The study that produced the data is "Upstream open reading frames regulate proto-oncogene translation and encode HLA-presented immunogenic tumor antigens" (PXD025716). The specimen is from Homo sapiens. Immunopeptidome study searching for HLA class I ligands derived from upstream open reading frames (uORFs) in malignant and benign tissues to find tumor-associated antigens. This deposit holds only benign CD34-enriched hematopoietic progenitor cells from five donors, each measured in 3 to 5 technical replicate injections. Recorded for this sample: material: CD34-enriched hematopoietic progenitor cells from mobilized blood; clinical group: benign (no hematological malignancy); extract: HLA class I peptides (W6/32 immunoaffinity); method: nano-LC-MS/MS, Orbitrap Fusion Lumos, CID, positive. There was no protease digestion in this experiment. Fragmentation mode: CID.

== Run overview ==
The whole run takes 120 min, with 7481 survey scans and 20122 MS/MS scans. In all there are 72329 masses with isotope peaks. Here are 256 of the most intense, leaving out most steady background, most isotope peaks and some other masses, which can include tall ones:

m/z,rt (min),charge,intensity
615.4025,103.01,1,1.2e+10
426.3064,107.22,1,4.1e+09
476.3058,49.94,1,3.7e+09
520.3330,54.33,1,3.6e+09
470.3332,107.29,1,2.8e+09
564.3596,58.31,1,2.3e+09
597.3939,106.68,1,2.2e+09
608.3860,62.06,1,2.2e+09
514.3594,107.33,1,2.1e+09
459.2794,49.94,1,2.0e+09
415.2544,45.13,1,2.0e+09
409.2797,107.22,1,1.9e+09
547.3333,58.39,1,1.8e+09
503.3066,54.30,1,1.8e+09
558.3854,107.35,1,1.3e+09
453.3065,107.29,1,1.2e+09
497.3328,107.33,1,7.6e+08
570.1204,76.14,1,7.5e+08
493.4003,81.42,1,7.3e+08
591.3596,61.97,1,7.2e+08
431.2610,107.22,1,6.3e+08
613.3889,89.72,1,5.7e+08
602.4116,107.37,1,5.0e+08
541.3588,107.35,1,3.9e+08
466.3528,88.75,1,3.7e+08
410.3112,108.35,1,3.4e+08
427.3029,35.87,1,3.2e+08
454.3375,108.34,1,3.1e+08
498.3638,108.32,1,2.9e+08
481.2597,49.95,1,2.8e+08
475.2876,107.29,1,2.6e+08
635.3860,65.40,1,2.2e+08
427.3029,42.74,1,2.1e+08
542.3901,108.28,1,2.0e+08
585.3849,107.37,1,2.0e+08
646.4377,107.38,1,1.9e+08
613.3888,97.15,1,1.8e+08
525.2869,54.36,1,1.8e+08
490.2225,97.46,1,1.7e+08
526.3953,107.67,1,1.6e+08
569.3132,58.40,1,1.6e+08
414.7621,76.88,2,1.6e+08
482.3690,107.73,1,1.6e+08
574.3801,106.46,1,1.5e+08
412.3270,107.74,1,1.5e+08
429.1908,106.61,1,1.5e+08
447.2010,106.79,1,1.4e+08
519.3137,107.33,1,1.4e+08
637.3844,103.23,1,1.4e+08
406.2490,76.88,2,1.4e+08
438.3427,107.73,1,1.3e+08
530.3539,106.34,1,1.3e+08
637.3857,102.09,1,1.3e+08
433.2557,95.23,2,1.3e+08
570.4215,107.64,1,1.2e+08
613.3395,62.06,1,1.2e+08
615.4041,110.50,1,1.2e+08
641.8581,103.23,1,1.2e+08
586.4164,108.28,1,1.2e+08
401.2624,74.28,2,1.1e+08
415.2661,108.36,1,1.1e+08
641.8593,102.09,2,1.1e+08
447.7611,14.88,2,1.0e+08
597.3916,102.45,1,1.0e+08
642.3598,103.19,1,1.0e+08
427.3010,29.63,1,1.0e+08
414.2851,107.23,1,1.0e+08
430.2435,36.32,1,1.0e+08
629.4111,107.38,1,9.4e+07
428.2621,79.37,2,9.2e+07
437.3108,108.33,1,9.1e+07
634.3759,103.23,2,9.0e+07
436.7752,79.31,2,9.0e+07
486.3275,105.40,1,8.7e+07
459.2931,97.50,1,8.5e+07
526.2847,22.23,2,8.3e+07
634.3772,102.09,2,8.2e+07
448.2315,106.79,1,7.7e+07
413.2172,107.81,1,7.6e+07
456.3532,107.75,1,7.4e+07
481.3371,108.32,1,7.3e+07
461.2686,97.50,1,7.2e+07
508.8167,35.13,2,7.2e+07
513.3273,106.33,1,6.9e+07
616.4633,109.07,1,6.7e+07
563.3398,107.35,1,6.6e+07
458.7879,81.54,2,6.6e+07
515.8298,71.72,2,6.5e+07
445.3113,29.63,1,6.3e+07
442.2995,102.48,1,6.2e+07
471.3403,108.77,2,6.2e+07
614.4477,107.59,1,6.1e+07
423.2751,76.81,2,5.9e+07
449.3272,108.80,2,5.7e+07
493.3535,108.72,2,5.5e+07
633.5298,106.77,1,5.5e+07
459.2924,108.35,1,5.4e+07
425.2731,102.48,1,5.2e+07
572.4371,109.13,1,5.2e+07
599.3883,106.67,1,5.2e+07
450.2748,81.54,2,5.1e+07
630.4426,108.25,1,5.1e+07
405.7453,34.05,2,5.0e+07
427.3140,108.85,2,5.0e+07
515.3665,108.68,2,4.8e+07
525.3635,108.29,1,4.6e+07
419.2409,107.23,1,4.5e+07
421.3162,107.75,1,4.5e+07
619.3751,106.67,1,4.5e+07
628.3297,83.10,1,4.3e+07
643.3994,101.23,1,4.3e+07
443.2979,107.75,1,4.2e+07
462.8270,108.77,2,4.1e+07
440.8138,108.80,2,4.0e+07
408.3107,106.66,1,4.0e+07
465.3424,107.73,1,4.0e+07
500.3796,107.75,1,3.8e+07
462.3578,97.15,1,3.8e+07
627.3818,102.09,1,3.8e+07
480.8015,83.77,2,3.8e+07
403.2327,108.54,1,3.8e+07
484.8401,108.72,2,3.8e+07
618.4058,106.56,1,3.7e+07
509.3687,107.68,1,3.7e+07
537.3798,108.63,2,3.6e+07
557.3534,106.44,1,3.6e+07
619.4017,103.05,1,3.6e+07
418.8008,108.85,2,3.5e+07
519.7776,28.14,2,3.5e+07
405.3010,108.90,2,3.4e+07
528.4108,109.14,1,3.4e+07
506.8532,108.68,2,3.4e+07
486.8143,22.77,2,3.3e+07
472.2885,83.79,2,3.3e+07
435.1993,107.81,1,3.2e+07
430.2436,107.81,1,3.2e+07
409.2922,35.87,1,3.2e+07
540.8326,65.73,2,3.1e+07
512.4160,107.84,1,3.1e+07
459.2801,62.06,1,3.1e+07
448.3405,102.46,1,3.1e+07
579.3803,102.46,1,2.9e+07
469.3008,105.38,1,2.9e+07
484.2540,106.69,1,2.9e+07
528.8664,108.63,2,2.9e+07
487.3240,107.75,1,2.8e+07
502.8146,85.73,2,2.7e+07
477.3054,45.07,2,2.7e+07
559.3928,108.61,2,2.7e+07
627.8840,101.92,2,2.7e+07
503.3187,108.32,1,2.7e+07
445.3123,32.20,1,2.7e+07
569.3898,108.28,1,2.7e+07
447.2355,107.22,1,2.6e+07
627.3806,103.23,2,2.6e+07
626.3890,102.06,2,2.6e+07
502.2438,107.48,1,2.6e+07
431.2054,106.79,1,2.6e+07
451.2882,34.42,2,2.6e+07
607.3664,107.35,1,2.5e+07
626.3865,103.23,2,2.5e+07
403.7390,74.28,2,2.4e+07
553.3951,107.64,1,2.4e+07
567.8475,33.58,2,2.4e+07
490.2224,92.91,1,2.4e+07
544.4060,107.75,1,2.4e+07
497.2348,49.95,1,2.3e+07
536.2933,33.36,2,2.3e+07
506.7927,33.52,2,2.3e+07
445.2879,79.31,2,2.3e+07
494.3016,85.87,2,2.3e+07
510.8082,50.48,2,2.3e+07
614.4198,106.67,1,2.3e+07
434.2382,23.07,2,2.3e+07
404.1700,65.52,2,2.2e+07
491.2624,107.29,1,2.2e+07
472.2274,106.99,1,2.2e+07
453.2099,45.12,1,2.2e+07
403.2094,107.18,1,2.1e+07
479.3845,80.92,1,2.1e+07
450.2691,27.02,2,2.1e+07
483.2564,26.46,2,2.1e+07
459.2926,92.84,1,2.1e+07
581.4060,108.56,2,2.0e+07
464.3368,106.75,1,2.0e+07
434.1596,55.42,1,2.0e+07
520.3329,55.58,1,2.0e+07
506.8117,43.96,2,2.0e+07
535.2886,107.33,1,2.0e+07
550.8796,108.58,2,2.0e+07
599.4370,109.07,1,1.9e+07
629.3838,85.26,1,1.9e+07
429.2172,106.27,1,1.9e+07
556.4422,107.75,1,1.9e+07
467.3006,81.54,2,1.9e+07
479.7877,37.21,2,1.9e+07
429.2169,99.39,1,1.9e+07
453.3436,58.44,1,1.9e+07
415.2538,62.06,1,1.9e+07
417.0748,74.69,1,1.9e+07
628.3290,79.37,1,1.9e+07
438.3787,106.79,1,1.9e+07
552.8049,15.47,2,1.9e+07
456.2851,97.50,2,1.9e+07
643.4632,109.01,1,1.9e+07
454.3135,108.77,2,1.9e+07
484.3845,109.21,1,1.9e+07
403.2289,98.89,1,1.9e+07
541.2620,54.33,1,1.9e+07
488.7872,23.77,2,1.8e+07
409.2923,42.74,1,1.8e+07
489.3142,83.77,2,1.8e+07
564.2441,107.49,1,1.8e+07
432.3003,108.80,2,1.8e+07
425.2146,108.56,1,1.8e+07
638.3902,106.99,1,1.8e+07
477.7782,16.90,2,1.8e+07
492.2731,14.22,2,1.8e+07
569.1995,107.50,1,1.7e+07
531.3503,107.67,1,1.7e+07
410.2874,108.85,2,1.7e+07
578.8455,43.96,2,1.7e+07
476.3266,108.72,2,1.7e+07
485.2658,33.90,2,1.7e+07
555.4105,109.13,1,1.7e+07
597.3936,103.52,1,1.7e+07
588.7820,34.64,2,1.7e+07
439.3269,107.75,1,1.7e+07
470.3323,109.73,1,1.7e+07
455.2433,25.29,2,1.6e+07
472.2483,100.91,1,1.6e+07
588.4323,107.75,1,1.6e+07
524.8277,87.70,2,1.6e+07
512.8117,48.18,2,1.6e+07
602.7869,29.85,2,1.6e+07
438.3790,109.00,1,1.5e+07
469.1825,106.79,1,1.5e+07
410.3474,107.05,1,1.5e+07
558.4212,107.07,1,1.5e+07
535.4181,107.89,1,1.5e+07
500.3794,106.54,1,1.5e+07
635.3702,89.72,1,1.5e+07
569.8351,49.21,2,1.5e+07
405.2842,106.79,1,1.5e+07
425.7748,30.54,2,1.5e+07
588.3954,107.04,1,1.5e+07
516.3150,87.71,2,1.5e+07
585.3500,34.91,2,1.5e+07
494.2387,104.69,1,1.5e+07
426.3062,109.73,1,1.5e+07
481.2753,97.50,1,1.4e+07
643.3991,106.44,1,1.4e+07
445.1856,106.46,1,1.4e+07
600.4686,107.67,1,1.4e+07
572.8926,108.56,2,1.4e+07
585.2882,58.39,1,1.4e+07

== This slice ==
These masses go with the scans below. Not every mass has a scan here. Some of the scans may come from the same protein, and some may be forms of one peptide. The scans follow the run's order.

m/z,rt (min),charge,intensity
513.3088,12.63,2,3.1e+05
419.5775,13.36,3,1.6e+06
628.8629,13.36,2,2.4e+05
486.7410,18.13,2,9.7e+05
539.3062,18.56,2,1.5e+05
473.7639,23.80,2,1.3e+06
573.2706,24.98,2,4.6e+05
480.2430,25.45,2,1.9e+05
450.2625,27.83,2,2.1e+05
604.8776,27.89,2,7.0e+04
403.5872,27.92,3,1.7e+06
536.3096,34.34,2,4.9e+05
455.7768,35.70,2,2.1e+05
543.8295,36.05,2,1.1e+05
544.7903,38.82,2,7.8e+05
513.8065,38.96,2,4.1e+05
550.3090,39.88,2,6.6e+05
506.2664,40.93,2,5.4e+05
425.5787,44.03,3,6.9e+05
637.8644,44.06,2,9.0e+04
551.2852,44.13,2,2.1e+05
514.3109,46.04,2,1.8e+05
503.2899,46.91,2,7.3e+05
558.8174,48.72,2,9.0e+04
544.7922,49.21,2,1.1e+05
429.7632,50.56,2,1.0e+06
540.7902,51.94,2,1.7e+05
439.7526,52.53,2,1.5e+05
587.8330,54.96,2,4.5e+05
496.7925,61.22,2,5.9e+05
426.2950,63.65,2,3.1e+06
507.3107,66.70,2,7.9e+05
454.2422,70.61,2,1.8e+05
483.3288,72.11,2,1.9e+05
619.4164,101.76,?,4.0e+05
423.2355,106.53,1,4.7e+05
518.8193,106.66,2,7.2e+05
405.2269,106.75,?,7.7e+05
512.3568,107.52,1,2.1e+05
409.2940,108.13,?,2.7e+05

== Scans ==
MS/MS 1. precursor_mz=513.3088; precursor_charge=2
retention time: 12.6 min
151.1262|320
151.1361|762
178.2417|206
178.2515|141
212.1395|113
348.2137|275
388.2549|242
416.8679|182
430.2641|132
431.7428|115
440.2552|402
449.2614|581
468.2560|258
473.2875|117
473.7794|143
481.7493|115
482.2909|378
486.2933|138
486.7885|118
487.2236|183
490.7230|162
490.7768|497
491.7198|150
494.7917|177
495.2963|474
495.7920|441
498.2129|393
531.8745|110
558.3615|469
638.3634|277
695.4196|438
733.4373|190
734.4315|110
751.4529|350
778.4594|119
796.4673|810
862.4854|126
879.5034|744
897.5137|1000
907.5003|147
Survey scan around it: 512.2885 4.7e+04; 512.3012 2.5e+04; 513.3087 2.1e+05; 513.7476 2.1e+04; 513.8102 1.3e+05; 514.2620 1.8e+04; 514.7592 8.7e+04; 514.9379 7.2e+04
Peak identities: 897.5137 (y8+), 796.4673 (y7+), 879.5034 (b8+), 449.2614 (y8++), 558.3615 (y5+), 695.4196 (y6+), 440.2552 (b8++), 751.4529 (b7+), 638.3634 (b6+), 348.2137 (y6++), 468.2560 (b4+), 388.2549 (y3+), 733.4373 (b7-H2O+), 862.4854 (b8-NH3+), 778.4594 (y7-H2O+), 431.7428 (b8-NH3++), 212.1395 (b2-H2O+)
Proposed peptides:
1) KTTHGILQK	99%
Protein: Transforming acidic coiled-coil-containing protein 3 (TACC3, Q9Y6A5)

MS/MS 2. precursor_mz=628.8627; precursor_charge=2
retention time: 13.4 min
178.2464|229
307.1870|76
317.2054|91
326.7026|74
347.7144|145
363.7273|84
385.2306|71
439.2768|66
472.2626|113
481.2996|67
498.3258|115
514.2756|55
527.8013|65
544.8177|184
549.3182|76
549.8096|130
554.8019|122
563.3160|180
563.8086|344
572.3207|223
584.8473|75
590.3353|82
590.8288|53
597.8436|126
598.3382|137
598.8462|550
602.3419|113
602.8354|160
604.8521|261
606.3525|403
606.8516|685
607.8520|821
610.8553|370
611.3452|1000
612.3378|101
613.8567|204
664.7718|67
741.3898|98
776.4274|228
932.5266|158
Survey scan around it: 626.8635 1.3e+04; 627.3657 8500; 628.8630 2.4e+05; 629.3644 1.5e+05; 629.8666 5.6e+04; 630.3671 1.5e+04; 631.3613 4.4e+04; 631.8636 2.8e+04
Peak identities: 776.4274 (y8+), 544.8177 (y10++), 563.3160 (b11++), 932.5266 (y9+), 347.7144 (b6++), 554.8019 (b11-NH3++), 307.1870 (b3-H2O+), 481.2996 (b4+)
Proposed peptides:
1) APRRGRGSSTVL	90%
Protein: Transmembrane protein 80 (TMEM80, Q96HE8)

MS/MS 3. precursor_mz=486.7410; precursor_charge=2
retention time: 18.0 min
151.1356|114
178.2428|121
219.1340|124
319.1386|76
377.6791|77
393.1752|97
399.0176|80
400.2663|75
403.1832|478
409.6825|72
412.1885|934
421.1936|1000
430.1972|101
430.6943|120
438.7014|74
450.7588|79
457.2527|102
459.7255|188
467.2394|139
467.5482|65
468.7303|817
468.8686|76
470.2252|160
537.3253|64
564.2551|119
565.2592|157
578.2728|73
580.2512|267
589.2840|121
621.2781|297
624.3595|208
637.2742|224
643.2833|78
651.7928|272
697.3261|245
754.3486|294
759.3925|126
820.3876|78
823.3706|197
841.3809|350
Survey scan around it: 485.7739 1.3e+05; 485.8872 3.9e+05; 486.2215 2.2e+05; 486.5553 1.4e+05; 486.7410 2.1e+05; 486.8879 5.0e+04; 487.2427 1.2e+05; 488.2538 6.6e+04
Peak identities: 421.1936 (b9++), 412.1885 (b9-H2O++), 841.3809 (b9+), 754.3486 (b8+), 697.3261 (b7+), 823.3706 (b9-H2O+), 470.2252 (y5-H2O+), 467.2394 (b5-H2O+), 219.1340 (y2+), 377.6791 (b8++)
Proposed peptides:
1) SPRGSPDGSL	90%
Protein: Proline-, glutamic acid- and leucine-rich protein 1 (PELP1, Q8IZL8)

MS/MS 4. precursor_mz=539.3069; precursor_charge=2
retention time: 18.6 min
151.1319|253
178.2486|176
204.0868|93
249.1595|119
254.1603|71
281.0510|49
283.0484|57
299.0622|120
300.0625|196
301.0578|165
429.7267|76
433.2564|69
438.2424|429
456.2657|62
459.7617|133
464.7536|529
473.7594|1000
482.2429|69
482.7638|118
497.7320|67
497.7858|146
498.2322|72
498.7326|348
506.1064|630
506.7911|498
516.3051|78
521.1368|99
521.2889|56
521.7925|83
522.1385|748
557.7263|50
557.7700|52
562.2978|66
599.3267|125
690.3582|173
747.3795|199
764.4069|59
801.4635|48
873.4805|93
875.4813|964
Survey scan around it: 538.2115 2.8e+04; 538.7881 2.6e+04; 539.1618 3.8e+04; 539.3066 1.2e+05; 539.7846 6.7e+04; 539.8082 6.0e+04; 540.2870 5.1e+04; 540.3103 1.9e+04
Peak identities: 473.7594 (b8++), 875.4813 (b7+), 464.7536 (b8-H2O++), 438.2424 (b7++), 747.3795 (b6+), 690.3582 (b5+), 249.1595 (a2+), 429.7267 (b7-NH3++), 433.2564 (b3+), 562.2978 (b4+), 801.4635 (y7+)
Proposed peptides:
1) YLREQGKAL	99%
Protein: Cullin-3 (CUL3, Q13618)

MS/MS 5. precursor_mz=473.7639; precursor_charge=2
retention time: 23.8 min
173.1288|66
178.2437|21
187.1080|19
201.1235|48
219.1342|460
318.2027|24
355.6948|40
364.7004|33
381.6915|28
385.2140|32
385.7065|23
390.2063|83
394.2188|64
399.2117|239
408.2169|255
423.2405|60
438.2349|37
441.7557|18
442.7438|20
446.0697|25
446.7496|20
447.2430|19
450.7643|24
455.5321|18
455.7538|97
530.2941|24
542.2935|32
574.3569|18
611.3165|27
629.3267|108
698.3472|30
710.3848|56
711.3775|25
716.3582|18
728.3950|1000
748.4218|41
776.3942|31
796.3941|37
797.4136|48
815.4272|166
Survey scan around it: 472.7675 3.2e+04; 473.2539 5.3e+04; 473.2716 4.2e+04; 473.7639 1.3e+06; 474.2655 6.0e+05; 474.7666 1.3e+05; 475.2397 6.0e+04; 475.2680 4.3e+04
Peak identities: 728.3950 (b7+), 219.1342 (y2+), 408.2169 (b8++), 399.2117 (b8-H2O++), 815.4272 (b8+), 629.3267 (b6+), 423.2405 (y8++), 710.3848 (b7-H2O+), 797.4136 (b8-H2O+), 201.1235 (y2-H2O+), 748.4218 (y7+), 355.6948 (b7-H2O++), 364.7004 (b7++), 542.2935 (b5+), 611.3165 (b6-H2O+), 318.2027 (y3+), 187.1080 (internal SV)
Proposed peptides:
1) TPKNTSVSL	99%
Protein: ATP-dependent zinc metalloprotease YME1L1 (YME1L1, Q96TA2)

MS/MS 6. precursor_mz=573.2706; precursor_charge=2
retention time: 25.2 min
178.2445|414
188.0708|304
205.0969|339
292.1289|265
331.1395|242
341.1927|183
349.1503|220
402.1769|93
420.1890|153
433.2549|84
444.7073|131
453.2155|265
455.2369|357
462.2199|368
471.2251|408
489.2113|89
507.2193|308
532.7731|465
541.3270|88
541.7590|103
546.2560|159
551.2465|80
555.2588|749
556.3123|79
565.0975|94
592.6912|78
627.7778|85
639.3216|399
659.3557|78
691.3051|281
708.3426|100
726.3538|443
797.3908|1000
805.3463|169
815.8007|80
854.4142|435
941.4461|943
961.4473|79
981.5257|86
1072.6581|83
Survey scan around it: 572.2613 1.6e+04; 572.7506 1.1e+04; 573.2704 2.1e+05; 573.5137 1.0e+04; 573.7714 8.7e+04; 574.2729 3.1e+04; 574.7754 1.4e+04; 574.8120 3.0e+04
Peak identities: 797.3908 (b8+), 941.4461 (b10+), 726.3538 (b7+), 854.4142 (b9+), 471.2251 (b10++), 639.3216 (b6+), 462.2199 (b10-H2O++), 455.2369 (b4+), 205.0969 (y1+), 507.2193 (y5+), 691.3051 (y7+), 292.1289 (y2+), 331.1395 (y3-H2O+), 349.1503 (y3+), 341.1927 (b3+), 805.3463 (y8+), 420.1890 (y4+), 708.3426 (b7-H2O+), 402.1769 (y4-H2O+), 489.2113 (y5-H2O+), 961.4473 (y9+)
Proposed peptides:
1) SPRNPSSAGSW	99%
Protein: Fibrinogen alpha chain (FGA, P02671)

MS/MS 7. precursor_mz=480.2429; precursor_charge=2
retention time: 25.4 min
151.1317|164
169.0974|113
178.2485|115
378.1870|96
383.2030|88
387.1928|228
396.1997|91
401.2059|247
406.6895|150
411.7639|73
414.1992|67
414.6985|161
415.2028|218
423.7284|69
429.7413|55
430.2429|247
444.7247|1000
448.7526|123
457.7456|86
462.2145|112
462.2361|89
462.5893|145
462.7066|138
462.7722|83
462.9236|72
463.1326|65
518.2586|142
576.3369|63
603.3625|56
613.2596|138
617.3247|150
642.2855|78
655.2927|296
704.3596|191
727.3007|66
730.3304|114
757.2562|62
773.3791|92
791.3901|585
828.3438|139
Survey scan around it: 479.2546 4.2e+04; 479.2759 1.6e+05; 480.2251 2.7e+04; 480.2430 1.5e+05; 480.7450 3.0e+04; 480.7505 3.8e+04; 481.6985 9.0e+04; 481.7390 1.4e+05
Peak identities: 444.7247 (y8++), 791.3901 (y7+), 430.2429 (internal SSVR), 387.1928 (y7-H2O++), 704.3596 (y6+), 414.6985 (b8++), 617.3247 (y5+), 518.2586 (y4+), 169.0974 (b2+), 773.3791 (y7-H2O+), 396.1997 (y7++)
Proposed peptides:
1) APSSVRDDL	98%
Protein: Zinc finger and SCAN domain-containing protein 5A (ZSCAN5A, Q9BUG6)

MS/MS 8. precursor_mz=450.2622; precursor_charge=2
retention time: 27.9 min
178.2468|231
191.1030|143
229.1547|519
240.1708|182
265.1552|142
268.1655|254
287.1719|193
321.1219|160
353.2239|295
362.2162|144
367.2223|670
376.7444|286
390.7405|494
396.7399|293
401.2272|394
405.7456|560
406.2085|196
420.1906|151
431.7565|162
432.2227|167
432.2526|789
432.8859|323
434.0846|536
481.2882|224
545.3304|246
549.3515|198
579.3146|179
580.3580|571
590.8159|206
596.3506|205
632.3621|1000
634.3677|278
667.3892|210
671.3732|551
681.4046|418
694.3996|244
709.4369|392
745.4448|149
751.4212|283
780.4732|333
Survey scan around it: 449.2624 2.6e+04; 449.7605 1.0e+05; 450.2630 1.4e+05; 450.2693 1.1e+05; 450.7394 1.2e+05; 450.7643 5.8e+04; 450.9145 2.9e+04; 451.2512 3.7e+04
Peak identities: 632.3621 (y6+), 671.3732 (b7+), 229.1547 (y2+), 268.1655 (b3+), 545.3304 (y5+), 240.1708 (a3+), 745.4448 (y7+)
Proposed peptides:
1) GPISTSKPL	95%
Protein: Cytospin-A (SPECC1L, Q69YQ0)

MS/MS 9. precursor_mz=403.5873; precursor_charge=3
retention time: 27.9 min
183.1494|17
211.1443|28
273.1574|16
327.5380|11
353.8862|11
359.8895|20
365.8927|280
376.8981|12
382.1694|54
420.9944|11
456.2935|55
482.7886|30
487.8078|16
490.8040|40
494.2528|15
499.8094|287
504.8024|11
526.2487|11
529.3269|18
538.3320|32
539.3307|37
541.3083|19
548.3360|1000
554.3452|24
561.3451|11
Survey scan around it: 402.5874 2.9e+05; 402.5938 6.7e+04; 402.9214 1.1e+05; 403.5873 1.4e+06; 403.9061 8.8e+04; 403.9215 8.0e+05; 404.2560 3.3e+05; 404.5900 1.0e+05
Peak identities: 548.3360 (y9++), 499.8094 (y8++), 365.8927 (y9+++), 456.2935 (y7++), 490.8040 (y8-H2O++), 539.3307 (b9++), 211.1443 (b2+), 183.1494 (a2+)
Proposed peptides:
1) LPSPLRREKL	90%
Protein: Serine/threonine-protein phosphatase 4 regulatory subunit 3A (PPP4R3A, Q6IN85)

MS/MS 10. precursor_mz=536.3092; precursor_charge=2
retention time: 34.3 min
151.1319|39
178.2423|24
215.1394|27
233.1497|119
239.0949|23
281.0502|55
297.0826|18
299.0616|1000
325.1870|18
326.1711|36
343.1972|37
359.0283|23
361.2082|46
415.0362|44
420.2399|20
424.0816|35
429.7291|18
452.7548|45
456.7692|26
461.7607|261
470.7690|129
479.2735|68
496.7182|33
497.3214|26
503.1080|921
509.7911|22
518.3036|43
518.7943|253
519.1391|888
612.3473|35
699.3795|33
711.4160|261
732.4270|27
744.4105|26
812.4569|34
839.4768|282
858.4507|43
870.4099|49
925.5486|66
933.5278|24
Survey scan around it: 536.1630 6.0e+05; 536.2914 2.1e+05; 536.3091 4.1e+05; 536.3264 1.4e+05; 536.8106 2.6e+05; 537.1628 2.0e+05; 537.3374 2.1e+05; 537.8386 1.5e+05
Peak identities: 839.4768 (b8+), 461.7607 (b9-H2O++), 711.4160 (b7+), 470.7690 (b9++), 233.1497 (y2+), 361.2082 (y3+), 343.1972 (y3-H2O+), 612.3473 (b6+), 215.1394 (y2-H2O+), 420.2399 (b8++)
Proposed peptides:
1) APRTVSVQTL	90%
Protein: Transcription initiation factor TFIID subunit 4B (TAF4B, Q92750)

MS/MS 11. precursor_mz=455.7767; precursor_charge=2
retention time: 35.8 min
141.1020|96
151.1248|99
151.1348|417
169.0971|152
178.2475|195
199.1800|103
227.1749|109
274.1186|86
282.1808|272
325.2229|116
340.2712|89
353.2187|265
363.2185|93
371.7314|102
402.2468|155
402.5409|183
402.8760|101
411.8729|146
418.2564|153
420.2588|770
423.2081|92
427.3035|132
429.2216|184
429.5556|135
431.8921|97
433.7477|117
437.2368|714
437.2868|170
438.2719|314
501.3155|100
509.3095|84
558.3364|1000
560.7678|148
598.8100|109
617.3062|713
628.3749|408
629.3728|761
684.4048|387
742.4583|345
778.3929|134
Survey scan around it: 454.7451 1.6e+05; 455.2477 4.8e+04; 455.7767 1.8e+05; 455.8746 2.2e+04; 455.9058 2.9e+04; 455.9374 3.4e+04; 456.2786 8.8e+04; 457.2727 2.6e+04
Peak identities: 558.3364 (y6+), 420.2588 (y9++), 629.3728 (y7+), 742.4583 (y8+), 438.2719 (internal PLAGV), 282.1808 (b3+), 353.2187 (b4+), 402.2468 (y4+), 169.0971 (b2+), 325.2229 (a4+), 371.7314 (y8++), 501.3155 (y5+), 141.1020 (a2+), 363.2185 (y8-NH3++), 509.3095 (b6+)
Proposed peptides:
1) APLAGVRGGL	99%
Protein: Synaptic vesicle glycoprotein 2A (SV2A, Q7L0J3)

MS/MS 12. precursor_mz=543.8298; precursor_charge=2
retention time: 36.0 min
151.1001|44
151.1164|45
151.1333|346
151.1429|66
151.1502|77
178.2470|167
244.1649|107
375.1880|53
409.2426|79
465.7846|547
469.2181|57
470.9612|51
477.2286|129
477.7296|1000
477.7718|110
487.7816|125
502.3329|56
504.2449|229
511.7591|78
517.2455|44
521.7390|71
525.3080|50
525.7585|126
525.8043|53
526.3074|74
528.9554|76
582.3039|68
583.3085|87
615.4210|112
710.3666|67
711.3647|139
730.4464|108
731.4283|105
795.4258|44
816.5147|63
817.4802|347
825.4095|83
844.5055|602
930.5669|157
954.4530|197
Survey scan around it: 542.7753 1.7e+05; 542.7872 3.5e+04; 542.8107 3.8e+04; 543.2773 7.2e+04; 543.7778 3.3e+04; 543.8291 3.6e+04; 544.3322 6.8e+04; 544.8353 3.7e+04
Peak identities: 465.7846 (y8++), 817.4802 (y7+), 930.5669 (y8+), 615.4210 (y5+), 730.4464 (y6+), 409.2426 (y7++), 502.3329 (y4+), 795.4258 (b8-NH3+)
Proposed peptides:
1) GVLSDINLKK	99%
Protein: Neuroepithelial cell-transforming gene 1 protein (NET1, Q7Z628)

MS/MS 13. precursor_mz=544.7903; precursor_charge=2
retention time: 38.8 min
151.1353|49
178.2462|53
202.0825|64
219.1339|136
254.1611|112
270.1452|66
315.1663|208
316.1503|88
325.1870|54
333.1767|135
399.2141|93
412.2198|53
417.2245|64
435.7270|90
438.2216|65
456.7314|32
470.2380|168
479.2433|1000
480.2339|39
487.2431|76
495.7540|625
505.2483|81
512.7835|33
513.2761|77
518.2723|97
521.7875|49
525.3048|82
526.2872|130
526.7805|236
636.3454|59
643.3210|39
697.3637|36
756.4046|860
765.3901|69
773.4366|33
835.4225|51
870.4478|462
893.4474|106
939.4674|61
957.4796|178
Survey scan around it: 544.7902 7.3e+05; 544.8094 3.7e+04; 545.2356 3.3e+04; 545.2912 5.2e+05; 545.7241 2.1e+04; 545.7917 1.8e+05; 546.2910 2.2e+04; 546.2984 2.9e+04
Peak identities: 479.2433 (b8++), 756.4046 (b6+), 870.4478 (b7+), 315.1663 (y3-H2O+), 957.4796 (b8+), 470.2380 (b8-H2O++), 219.1339 (y2+), 333.1767 (y3+), 526.2872 (y5-NH3+), 254.1611 (b2+), 399.2141 (b3-H2O+), 435.7270 (b7++), 316.1503 (y3-NH3+), 525.3048 (y5-H2O+), 417.2245 (b3+), 202.0825 (internal NS), 939.4674 (b8-H2O+), 325.1870 (internal PIN), 412.2198 (internal PINS), 835.4225 (y7+), 643.3210 (b5+)
Proposed peptides:
1) RPYEPINSI	99%
Protein: General transcription factor 3C polypeptide 2 (GTF3C2, Q8WUA4)

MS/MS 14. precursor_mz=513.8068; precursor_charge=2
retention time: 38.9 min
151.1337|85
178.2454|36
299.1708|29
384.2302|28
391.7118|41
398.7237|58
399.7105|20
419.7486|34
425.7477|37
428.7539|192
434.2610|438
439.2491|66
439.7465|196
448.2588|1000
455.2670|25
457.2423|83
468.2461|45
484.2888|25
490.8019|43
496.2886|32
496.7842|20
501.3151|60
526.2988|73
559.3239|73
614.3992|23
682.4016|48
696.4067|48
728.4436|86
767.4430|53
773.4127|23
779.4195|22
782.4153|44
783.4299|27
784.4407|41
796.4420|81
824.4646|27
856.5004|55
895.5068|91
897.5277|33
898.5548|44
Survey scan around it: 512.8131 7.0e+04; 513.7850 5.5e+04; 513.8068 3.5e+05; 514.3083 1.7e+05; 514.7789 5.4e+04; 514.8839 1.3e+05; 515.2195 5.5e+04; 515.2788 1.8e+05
Peak identities: 448.2588 (b8++), 439.7465 (b8-NH3++), 428.7539 (y7++), 895.5068 (b8+), 728.4436 (y6+), 796.4420 (b7+), 526.2988 (b5+), 439.2491 (b8-H2O++), 501.3151 (y4+), 398.7237 (b7++), 856.5004 (y7+), 682.4016 (b6+), 299.1708 (b3+), 484.2888 (y4-NH3+), 614.3992 (y5+), 779.4195 (b7-NH3+)
Proposed peptides:
1) AVQNIRNVL	99%
Protein: E3 ubiquitin-protein ligase HERC2 (HERC2, O95714) (or a close relative)
Likely co-fragmented peptide: LPRETVAGAL (2+, m/z 513.80): 496.2886 (b4+), 696.4067 (b6+), 767.4430 (b7+), 824.4646 (b8+)

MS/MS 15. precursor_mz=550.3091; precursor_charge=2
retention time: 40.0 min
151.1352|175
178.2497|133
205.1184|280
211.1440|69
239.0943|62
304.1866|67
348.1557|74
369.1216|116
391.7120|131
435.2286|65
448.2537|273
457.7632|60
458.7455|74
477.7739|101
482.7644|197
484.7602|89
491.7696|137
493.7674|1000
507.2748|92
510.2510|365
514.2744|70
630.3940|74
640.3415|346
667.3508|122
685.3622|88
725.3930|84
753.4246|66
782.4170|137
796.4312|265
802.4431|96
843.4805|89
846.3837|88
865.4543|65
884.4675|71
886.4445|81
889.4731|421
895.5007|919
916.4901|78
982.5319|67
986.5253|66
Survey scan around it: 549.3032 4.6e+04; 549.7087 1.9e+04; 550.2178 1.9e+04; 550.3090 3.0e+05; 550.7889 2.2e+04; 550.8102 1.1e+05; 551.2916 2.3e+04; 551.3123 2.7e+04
Peak identities: 493.7674 (y10++), 895.5007 (b9+), 889.4731 (y9+), 205.1184 (y2+), 448.2537 (b9++), 796.4312 (b8+), 482.7644 (b10-H2O++), 491.7696 (b10++), 802.4431 (y8+), 484.7602 (y10-H2O++), 725.3930 (b7+), 630.3940 (y6+), 211.1440 (b2+), 304.1866 (y3+), 982.5319 (b10+), 986.5253 (y10+)
Proposed peptides:
1) LPSGDRVAVSV	99%
Protein: E3 ubiquitin-protein ligase TRIM56 (TRIM56, Q9BRZ2)

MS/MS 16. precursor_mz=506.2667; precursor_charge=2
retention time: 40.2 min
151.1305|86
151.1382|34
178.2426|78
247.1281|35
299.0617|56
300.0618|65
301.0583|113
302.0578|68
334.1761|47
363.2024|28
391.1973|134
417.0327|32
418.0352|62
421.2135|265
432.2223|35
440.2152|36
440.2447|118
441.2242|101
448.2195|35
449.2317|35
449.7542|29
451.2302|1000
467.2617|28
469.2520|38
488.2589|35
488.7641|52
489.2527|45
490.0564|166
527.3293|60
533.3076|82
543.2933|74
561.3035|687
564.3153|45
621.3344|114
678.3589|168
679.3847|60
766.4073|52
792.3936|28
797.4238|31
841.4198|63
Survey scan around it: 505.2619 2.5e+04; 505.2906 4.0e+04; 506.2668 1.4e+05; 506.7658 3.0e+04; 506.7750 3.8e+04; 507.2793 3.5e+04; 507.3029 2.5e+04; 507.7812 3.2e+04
Peak identities: 451.2302 (y4+), 561.3035 (b6+), 421.2135 (y8++), 678.3589 (y7+), 391.1973 (b4+), 621.3344 (y6+), 533.3076 (a6+), 543.2933 (b6-H2O+), 841.4198 (y8+), 334.1761 (b3+), 564.3153 (y5+), 448.2195 (b5+), 363.2024 (a4+)
Proposed peptides:
1) GLYGGLPPTH	99%
Protein: Nuclear inhibitor of protein phosphatase 1 (PPP1R8, Q12972)

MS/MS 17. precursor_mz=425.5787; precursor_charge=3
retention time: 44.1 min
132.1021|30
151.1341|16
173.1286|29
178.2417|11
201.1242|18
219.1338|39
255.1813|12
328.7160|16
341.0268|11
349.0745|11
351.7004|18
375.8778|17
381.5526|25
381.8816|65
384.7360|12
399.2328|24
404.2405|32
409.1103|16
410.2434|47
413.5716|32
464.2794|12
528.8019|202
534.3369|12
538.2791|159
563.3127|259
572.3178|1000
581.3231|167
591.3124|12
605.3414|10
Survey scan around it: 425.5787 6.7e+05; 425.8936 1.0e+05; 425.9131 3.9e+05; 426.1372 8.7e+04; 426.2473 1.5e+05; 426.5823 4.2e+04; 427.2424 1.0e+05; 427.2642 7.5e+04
Peak identities: 572.3178 (b10++), 563.3127 (b10-H2O++), 528.8019 (b9++), 581.3231 (y10++), 219.1338 (y2+), 132.1021 (y1+), 201.1242 (y2-H2O+), 464.2794 (b8++), 591.3124 (y5+)
Proposed peptides:
1) LPRGLFRSESL	99%
Protein: Rho guanine nucleotide exchange factor 2 (ARHGEF2, Q92974)

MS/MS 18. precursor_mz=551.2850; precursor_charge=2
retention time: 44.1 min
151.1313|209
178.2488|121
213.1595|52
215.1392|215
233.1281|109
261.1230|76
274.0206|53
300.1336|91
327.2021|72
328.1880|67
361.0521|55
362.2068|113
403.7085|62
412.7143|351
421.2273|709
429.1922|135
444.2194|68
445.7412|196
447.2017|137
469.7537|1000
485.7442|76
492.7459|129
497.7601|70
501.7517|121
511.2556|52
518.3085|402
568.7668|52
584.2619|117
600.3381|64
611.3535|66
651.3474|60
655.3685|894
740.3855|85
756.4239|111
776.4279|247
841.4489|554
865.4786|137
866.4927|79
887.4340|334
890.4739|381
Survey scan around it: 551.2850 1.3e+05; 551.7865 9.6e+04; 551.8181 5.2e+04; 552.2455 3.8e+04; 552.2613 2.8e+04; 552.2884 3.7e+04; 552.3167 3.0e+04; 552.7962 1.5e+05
Peak identities: 469.7537 (y7++), 655.3685 (y5+), 421.2273 (y6++), 841.4489 (y6+), 518.3085 (y4+), 412.7143 (y6-NH3++), 887.4340 (b6+), 215.1392 (y2+), 447.2017 (b3+), 429.1922 (b3-H2O+), 492.7459 (b7++), 584.2619 (b4+), 362.2068 (y3+), 233.1281 (a2+), 261.1230 (b2+), 444.2194 (b6++), 328.1880 (y5++)
Proposed peptides:
1) YPWHRFPV	99%
Protein: Lymphocyte antigen 75 (LY75, O60449)

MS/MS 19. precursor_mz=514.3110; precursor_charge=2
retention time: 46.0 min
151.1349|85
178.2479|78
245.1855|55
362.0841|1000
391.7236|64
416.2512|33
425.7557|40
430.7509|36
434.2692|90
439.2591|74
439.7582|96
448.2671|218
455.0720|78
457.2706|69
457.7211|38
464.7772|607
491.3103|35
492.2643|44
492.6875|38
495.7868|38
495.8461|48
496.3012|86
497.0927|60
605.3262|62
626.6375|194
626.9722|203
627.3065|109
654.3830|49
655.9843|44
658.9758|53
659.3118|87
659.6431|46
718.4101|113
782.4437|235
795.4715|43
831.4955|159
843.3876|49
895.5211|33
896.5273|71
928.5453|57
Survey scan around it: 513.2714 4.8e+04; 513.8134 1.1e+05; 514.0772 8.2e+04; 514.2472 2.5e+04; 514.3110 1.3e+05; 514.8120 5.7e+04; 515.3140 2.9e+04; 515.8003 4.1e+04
Peak identities: 464.7772 (y8++), 831.4955 (y7+), 718.4101 (y6+), 439.7582 (b8-H2O++), 896.5273 (b8+), 605.3262 (y5+), 928.5453 (y8+), 795.4715 (b7+), 416.2512 (y7++)
Proposed peptides:
1) VPLLRESTL	99%
Protein: E3 ubiquitin-protein ligase HERC2 (HERC2, O95714) (or a close relative)

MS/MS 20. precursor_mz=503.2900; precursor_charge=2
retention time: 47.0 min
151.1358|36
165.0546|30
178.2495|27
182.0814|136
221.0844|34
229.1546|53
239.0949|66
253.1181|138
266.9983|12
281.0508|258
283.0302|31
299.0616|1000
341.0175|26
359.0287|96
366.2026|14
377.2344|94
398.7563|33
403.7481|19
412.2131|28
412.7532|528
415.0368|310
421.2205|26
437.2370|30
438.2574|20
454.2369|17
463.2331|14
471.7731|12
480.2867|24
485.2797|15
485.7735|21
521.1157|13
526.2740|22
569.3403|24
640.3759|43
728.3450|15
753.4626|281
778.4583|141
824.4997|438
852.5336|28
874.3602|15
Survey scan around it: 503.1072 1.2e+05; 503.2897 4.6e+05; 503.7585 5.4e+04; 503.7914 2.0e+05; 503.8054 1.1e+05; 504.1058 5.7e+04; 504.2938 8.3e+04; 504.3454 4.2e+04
Peak identities: 412.7532 (b8++), 824.4997 (b8+), 753.4626 (b7+), 253.1181 (y2+), 182.0814 (y1+), 377.2344 (b7++), 640.3759 (b6+), 437.2370 (y4+), 569.3403 (b5+), 403.7481 (b8-H2O++), 366.2026 (y3+)
Proposed peptides:
1) RLAEVALAY	99%
Protein: Delta-aminolevulinic acid dehydratase (ALAD, P13716)

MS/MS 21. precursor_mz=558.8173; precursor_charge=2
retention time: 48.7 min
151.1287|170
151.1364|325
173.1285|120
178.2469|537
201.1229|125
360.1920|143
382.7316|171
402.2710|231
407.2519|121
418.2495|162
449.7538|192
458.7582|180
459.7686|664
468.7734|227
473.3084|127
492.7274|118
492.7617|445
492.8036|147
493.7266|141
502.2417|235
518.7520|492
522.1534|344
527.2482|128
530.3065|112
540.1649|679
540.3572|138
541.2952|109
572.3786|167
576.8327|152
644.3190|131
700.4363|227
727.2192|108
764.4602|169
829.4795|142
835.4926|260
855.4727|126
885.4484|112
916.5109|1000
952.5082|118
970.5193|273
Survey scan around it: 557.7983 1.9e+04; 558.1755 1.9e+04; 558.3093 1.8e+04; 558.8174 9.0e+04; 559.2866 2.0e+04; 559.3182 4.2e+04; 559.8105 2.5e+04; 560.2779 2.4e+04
Peak identities: 916.5109 (y9+), 970.5193 (b10+), 402.2710 (y4+), 700.4363 (y7+), 449.7538 (y9-H2O++), 458.7582 (y9++), 572.3786 (y6+), 829.4795 (y8+), 644.3190 (b6+), 527.2482 (b5-H2O+), 473.3084 (y5+), 201.1229 (b2+), 173.1285 (a2+), 952.5082 (b10-H2O+)
Proposed peptides:
1) SLSEQVAAALK	99%
Protein: Transcription factor JunD (JUND, P17535)

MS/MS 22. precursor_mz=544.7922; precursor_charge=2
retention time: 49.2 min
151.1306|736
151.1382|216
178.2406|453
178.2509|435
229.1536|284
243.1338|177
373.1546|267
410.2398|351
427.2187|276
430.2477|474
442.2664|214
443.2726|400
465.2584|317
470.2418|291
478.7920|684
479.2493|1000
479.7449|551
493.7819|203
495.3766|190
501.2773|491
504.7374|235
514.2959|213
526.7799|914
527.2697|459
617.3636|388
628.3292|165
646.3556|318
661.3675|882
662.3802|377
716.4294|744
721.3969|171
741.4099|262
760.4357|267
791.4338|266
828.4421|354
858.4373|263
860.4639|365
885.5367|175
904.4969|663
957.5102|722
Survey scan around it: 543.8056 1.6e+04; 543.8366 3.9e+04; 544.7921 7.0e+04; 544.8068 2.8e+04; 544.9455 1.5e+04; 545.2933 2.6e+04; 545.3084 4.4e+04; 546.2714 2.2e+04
Peak identities: 479.2493 (b9++), 716.4294 (y6+), 904.4969 (y8+), 501.2773 (y9++), 617.3636 (y5+), 828.4421 (b8+), 470.2418 (b9-H2O++), 373.1546 (b4+), 741.4099 (b7+), 243.1338 (y2-H2O+), 628.3292 (b6+)
Proposed peptides:
1) SPGMVRLSEL	99%
Protein: DnaJ homolog subfamily C member 1 (DNAJC1, Q96KC8)

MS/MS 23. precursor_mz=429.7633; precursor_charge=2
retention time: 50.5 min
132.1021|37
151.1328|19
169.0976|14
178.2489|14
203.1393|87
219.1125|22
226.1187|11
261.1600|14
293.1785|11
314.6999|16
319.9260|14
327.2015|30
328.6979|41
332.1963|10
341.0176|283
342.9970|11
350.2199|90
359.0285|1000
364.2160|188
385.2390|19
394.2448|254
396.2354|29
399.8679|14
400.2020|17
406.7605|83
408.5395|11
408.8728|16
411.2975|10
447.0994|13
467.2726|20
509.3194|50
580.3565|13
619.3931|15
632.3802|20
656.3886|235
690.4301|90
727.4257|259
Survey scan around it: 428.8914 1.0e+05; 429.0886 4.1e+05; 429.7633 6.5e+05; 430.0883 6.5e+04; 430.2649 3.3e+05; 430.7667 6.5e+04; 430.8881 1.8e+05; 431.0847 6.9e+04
Peak identities: 727.4257 (b7+), 394.2448 (y7++), 656.3886 (b6+), 364.2160 (b7++), 690.4301 (y6+), 203.1393 (y2+), 509.3194 (b5+), 328.6979 (b6++), 132.1021 (y1+), 396.2354 (b4+), 219.1125 (internal FA), 619.3931 (y5+), 169.0976 (b2+), 261.1600 (internal LF), 332.1963 (y3-H2O+)
Proposed peptides:
1) APARLFAL	99%
Protein: Syndecan-4 (SDC4, P31431)

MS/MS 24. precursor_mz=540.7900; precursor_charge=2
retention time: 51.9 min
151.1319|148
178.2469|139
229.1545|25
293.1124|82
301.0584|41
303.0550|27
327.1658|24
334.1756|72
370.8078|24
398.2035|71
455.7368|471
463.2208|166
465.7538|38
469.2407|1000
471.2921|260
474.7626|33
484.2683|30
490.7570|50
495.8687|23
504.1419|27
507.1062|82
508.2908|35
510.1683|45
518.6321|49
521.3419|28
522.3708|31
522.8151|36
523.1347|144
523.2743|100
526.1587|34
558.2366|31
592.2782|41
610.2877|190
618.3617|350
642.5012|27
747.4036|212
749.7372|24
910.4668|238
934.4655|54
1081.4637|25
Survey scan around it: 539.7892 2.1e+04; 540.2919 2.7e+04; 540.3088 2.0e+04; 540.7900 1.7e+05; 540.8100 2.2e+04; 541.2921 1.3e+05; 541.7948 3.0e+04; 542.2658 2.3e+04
Peak identities: 455.7368 (y7++), 618.3617 (y5+), 471.2921 (y4+), 910.4668 (y7+), 747.4036 (y6+), 610.2877 (b5+), 463.2208 (b4+), 293.1124 (internal YE), 334.1756 (b3+), 934.4655 (b8+), 592.2782 (b5-H2O+)
Proposed peptides:
1) GLYEFPLNK	99%
Protein: tRNA (adenine(58)-N(1))-methyltransferase non-catalytic subunit TRM6 (TRMT6, Q9UJA5)

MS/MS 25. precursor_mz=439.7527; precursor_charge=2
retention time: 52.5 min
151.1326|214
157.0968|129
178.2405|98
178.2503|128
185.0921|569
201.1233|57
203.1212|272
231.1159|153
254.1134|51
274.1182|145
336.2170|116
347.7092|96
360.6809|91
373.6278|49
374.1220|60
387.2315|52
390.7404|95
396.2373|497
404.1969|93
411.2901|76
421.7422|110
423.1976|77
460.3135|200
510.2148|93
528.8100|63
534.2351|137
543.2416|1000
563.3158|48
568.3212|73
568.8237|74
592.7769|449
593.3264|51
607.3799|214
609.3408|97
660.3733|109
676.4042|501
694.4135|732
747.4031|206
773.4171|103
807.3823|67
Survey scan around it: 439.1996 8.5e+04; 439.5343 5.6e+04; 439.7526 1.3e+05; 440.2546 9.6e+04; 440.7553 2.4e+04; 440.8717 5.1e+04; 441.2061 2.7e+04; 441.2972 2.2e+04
Peak identities: 694.4135 (y6+), 185.0921 (b2+), 676.4042 (y6-H2O+), 396.2373 (y7++), 607.3799 (y5+), 747.4031 (b7+), 460.3135 (y4+), 157.0968 (a2+), 660.3733 (b6+), 347.7092 (y6++), 201.1233 (y2-H2O+), 387.2315 (y7-H2O++), 254.1134 (b3-H2O+)
Proposed peptides:
1) SPSFKLSL	99%
Protein: Serine/threonine-protein phosphatase 4 regulatory subunit 3A (PPP4R3A, Q6IN85)

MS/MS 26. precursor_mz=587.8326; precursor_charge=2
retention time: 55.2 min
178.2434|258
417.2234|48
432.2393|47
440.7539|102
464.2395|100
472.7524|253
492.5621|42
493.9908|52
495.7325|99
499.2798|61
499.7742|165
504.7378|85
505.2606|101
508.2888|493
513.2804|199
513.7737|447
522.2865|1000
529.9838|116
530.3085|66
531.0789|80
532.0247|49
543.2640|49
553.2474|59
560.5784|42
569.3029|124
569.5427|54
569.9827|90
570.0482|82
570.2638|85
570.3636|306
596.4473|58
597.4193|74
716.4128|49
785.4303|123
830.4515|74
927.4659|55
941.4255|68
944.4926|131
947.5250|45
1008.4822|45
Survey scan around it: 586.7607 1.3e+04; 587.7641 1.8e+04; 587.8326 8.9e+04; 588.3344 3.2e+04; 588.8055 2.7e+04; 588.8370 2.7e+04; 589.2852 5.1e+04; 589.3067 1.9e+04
Peak identities: 522.2865 (b9++), 513.7737 (b9-NH3++), 472.7524 (b8++), 513.2804 (b4-NH3+), 944.4926 (b8+), 464.2395 (b8-NH3++), 830.4515 (b7+), 530.3085 (b4+), 927.4659 (b8-NH3+), 716.4128 (b6+), 417.2234 (b3+)
Proposed peptides:
1) YPRISVNNVL	99%
Protein: Cathepsin D (CTSD, P07339)

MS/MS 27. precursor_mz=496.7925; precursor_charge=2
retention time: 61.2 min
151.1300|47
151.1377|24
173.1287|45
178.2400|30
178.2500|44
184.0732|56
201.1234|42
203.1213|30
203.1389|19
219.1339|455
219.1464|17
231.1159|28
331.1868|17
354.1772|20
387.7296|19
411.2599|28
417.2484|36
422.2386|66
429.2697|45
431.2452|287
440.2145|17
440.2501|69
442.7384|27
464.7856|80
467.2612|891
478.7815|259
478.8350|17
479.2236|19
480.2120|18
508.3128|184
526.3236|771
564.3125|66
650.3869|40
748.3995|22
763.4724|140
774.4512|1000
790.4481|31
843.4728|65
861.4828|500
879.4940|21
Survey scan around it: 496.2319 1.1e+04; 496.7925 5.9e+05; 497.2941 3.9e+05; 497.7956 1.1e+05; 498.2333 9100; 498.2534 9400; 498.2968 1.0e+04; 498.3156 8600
Peak identities: 467.2612 (b5+), 526.3236 (y5+), 861.4828 (b9+), 508.3128 (y5-H2O+), 564.3125 (b6+), 843.4728 (b9-H2O+), 173.1287 (internal SI-CO), 429.2697 (y4+), 201.1234 (internal SI), 411.2599 (y4-H2O+), 748.3995 (b8+), 879.4940 (y9+), 354.1772 (internal PGAQ)
Proposed peptides:
1) LPGAQPPSIL	99%
Protein: WW domain-binding protein 11 (WBP11, Q9Y2W2)

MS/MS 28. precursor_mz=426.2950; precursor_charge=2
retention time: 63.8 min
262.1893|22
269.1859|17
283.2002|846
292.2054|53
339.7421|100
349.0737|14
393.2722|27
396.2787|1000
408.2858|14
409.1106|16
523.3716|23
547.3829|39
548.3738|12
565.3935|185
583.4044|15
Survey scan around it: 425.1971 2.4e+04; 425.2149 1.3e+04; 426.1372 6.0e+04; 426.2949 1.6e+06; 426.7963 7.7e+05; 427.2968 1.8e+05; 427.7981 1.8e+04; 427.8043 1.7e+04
Peak identities: no assignments
Proposed peptides: no reliable match

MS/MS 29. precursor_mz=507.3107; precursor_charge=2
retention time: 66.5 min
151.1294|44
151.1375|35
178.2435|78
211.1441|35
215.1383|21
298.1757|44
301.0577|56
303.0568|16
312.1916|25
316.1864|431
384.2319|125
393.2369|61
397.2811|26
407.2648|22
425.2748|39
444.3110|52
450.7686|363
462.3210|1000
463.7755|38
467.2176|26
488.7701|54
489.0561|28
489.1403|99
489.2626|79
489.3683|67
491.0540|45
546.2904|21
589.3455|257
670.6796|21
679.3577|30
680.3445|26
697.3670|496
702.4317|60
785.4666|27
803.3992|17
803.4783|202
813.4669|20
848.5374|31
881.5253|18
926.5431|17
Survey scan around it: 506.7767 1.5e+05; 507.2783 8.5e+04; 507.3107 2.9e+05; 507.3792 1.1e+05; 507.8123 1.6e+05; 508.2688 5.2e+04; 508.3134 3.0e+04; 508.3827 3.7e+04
Peak identities: 450.7686 (y8++), 589.3455 (y5+), 803.4783 (y7+), 393.2369 (y7-H2O++), 702.4317 (y6+), 425.2748 (b4+), 211.1441 (b2+), 848.5374 (b8+), 785.4666 (y7-H2O+), 397.2811 (a4+), 312.1916 (b3+), 407.2648 (b4-H2O+)
Proposed peptides:
1) LPTLPRGLF	99%
Protein: Rho guanine nucleotide exchange factor 2 (ARHGEF2, Q92974)

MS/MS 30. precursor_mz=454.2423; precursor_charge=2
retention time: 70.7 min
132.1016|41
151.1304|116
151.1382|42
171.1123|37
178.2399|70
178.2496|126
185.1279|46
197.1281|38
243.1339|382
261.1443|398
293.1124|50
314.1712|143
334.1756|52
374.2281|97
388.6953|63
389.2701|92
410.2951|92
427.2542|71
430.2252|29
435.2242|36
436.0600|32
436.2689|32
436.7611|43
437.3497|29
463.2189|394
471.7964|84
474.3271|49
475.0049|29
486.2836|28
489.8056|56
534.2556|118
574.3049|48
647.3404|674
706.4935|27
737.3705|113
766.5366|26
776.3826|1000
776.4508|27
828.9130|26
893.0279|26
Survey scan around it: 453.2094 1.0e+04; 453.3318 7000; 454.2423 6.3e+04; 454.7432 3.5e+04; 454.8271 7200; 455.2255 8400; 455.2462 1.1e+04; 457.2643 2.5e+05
Peak identities: 776.3826 (b7+), 647.3404 (b6+), 261.1443 (y2+), 463.2189 (b4+), 243.1339 (y2-H2O+), 314.1712 (internal EAL), 534.2556 (b5+), 737.3705 (y6+), 374.2281 (y3+), 427.2542 (y4-H2O+), 334.1756 (b3+), 293.1124 (internal YE), 574.3049 (y5+), 185.1279 (internal AL), 132.1016 (y1+), 171.1123 (b2+), 435.2242 (a4+)
Proposed peptides:
1) GIYEALEL	99%
Protein: Alpha-enolase (ENO1, P06733) (or a close relative)

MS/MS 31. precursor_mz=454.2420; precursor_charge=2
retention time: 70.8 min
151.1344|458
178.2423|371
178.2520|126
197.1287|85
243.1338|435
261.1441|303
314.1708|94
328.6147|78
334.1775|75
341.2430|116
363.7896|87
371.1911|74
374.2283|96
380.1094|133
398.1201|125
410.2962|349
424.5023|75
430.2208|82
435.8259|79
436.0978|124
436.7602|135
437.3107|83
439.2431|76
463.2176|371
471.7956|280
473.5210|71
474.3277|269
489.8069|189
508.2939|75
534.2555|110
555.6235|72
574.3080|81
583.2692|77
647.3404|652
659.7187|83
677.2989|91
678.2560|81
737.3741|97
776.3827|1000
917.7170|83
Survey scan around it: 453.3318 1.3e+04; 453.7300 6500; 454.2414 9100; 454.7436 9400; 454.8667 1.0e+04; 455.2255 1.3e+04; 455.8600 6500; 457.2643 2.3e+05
The same precursor as scan 30 and at about the same time. Recurring here: scan 30's b4+, b5+, b6+, b7+, y2+, y3+, y5+ and y6+.
Peak identities: 776.3827 (b7+), 647.3404 (b6+), 243.1338 (y2-H2O+), 463.2176 (b4+), 261.1441 (y2+), 534.2555 (b5+), 737.3741 (y6+), 374.2283 (y3+), 314.1708 (internal EAL), 574.3080 (y5+), 334.1775 (b3+)
Proposed peptides:
1) GIYEALEL	99%
Protein: Alpha-enolase (ENO1, P06733) (or a close relative)

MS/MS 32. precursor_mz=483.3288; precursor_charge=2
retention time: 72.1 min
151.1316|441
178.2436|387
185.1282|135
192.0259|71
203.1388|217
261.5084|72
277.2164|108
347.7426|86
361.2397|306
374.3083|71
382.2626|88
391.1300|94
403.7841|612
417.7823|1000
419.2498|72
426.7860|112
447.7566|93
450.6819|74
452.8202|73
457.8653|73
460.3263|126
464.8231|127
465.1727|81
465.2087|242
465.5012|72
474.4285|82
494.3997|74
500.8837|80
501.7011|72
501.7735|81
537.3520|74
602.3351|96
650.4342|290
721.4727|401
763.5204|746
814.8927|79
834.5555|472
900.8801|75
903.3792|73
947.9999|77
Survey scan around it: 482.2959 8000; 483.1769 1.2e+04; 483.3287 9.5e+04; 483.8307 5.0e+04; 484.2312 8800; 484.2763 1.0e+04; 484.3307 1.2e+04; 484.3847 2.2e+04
Peak identities: 417.7823 (b8++), 763.5204 (b7+), 834.5555 (b8+), 650.4342 (b6+), 203.1388 (y2+), 185.1282 (y2-H2O+), 426.7860 (y8++), 382.2626 (b7++), 537.3520 (b5+)
Proposed peptides:
1) LPRLGLLAL	98%
Protein: General transcription factor 3C polypeptide 2 (GTF3C2, Q8WUA4)

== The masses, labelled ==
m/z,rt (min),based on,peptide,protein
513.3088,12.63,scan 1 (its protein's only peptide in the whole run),KTTHGILQK,TACC3 (rests on one peptide)
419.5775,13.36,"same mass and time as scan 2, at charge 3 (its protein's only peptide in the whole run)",APRRGRGSSTVL,TMEM80 (rests on one peptide)
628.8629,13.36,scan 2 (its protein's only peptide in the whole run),APRRGRGSSTVL,TMEM80 (rests on one peptide)
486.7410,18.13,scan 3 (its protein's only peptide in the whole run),SPRGSPDGSL,PELP1 (rests on one peptide)
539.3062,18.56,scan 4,YLREQGKAL,CUL3
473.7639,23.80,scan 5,TPKNTSVSL,YME1L1
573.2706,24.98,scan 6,SPRNPSSAGSW,FGA
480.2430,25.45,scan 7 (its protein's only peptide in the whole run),APSSVRDDL,ZSCAN5A (rests on one peptide)
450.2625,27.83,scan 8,GPISTSKPL,SPECC1L
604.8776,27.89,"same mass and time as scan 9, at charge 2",LPSPLRREKL,PPP4R3A
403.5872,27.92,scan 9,LPSPLRREKL,PPP4R3A
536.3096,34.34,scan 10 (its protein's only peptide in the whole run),APRTVSVQTL,TAF4B (rests on one peptide)
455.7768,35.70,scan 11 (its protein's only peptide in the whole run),APLAGVRGGL,SV2A (rests on one peptide)
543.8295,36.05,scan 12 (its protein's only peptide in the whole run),GVLSDINLKK,NET1 (rests on one peptide)
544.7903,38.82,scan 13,RPYEPINSI,GTF3C2
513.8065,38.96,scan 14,AVQNIRNVL,HERC2 (or a close relative)
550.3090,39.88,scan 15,LPSGDRVAVSV,TRIM56
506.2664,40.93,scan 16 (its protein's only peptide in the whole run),GLYGGLPPTH,PPP1R8 (rests on one peptide)
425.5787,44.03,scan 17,LPRGLFRSESL,ARHGEF2
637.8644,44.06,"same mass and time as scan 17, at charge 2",LPRGLFRSESL,ARHGEF2
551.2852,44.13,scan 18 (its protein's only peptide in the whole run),YPWHRFPV,LY75 (rests on one peptide)
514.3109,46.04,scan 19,VPLLRESTL,HERC2 (or a close relative)
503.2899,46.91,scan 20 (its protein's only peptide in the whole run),RLAEVALAY,ALAD (rests on one peptide)
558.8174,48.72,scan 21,SLSEQVAAALK,JUND
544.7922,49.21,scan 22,SPGMVRLSEL,DNAJC1
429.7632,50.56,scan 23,APARLFAL,SDC4
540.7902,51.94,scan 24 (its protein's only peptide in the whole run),GLYEFPLNK,TRMT6 (rests on one peptide)
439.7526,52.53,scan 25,SPSFKLSL,PPP4R3A
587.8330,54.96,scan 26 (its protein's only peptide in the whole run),YPRISVNNVL,CTSD (rests on one peptide)
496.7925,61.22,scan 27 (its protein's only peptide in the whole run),LPGAQPPSIL,WBP11 (rests on one peptide)
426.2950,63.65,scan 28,unlabelled,-
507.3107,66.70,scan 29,LPTLPRGLF,ARHGEF2
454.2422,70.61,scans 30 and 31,GIYEALEL,ENO1 (or a close relative)
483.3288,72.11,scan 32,LPRLGLLAL,GTF3C2
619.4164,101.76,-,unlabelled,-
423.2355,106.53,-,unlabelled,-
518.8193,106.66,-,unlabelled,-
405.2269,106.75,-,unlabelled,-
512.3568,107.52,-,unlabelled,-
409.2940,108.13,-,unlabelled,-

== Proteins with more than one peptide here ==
- Scans 9 and 25: 2 peptides of Serine/threonine-protein phosphatase 4 regulatory subunit 3A (PPP4R3A, Q6IN85). These scans cover residues 151-160 and 741-748 of its 833 residues.
- Scans 13 and 32: 2 peptides of General transcription factor 3C polypeptide 2 (GTF3C2, Q8WUA4). These scans cover residues 493-501 and 645-653 of its 911 residues.
- Scans 14 and 19: 2 peptides of E3 ubiquitin-protein ligase HERC2 (HERC2, O95714). These scans cover residues 1739-1747 and 2115-2123 of its 4834 residues. Each could also come from a close relative.
- Scans 17 and 29: 2 peptides of Rho guanine nucleotide exchange factor 2 (ARHGEF2, Q92974). These scans cover residues 633-646 of its 986 residues.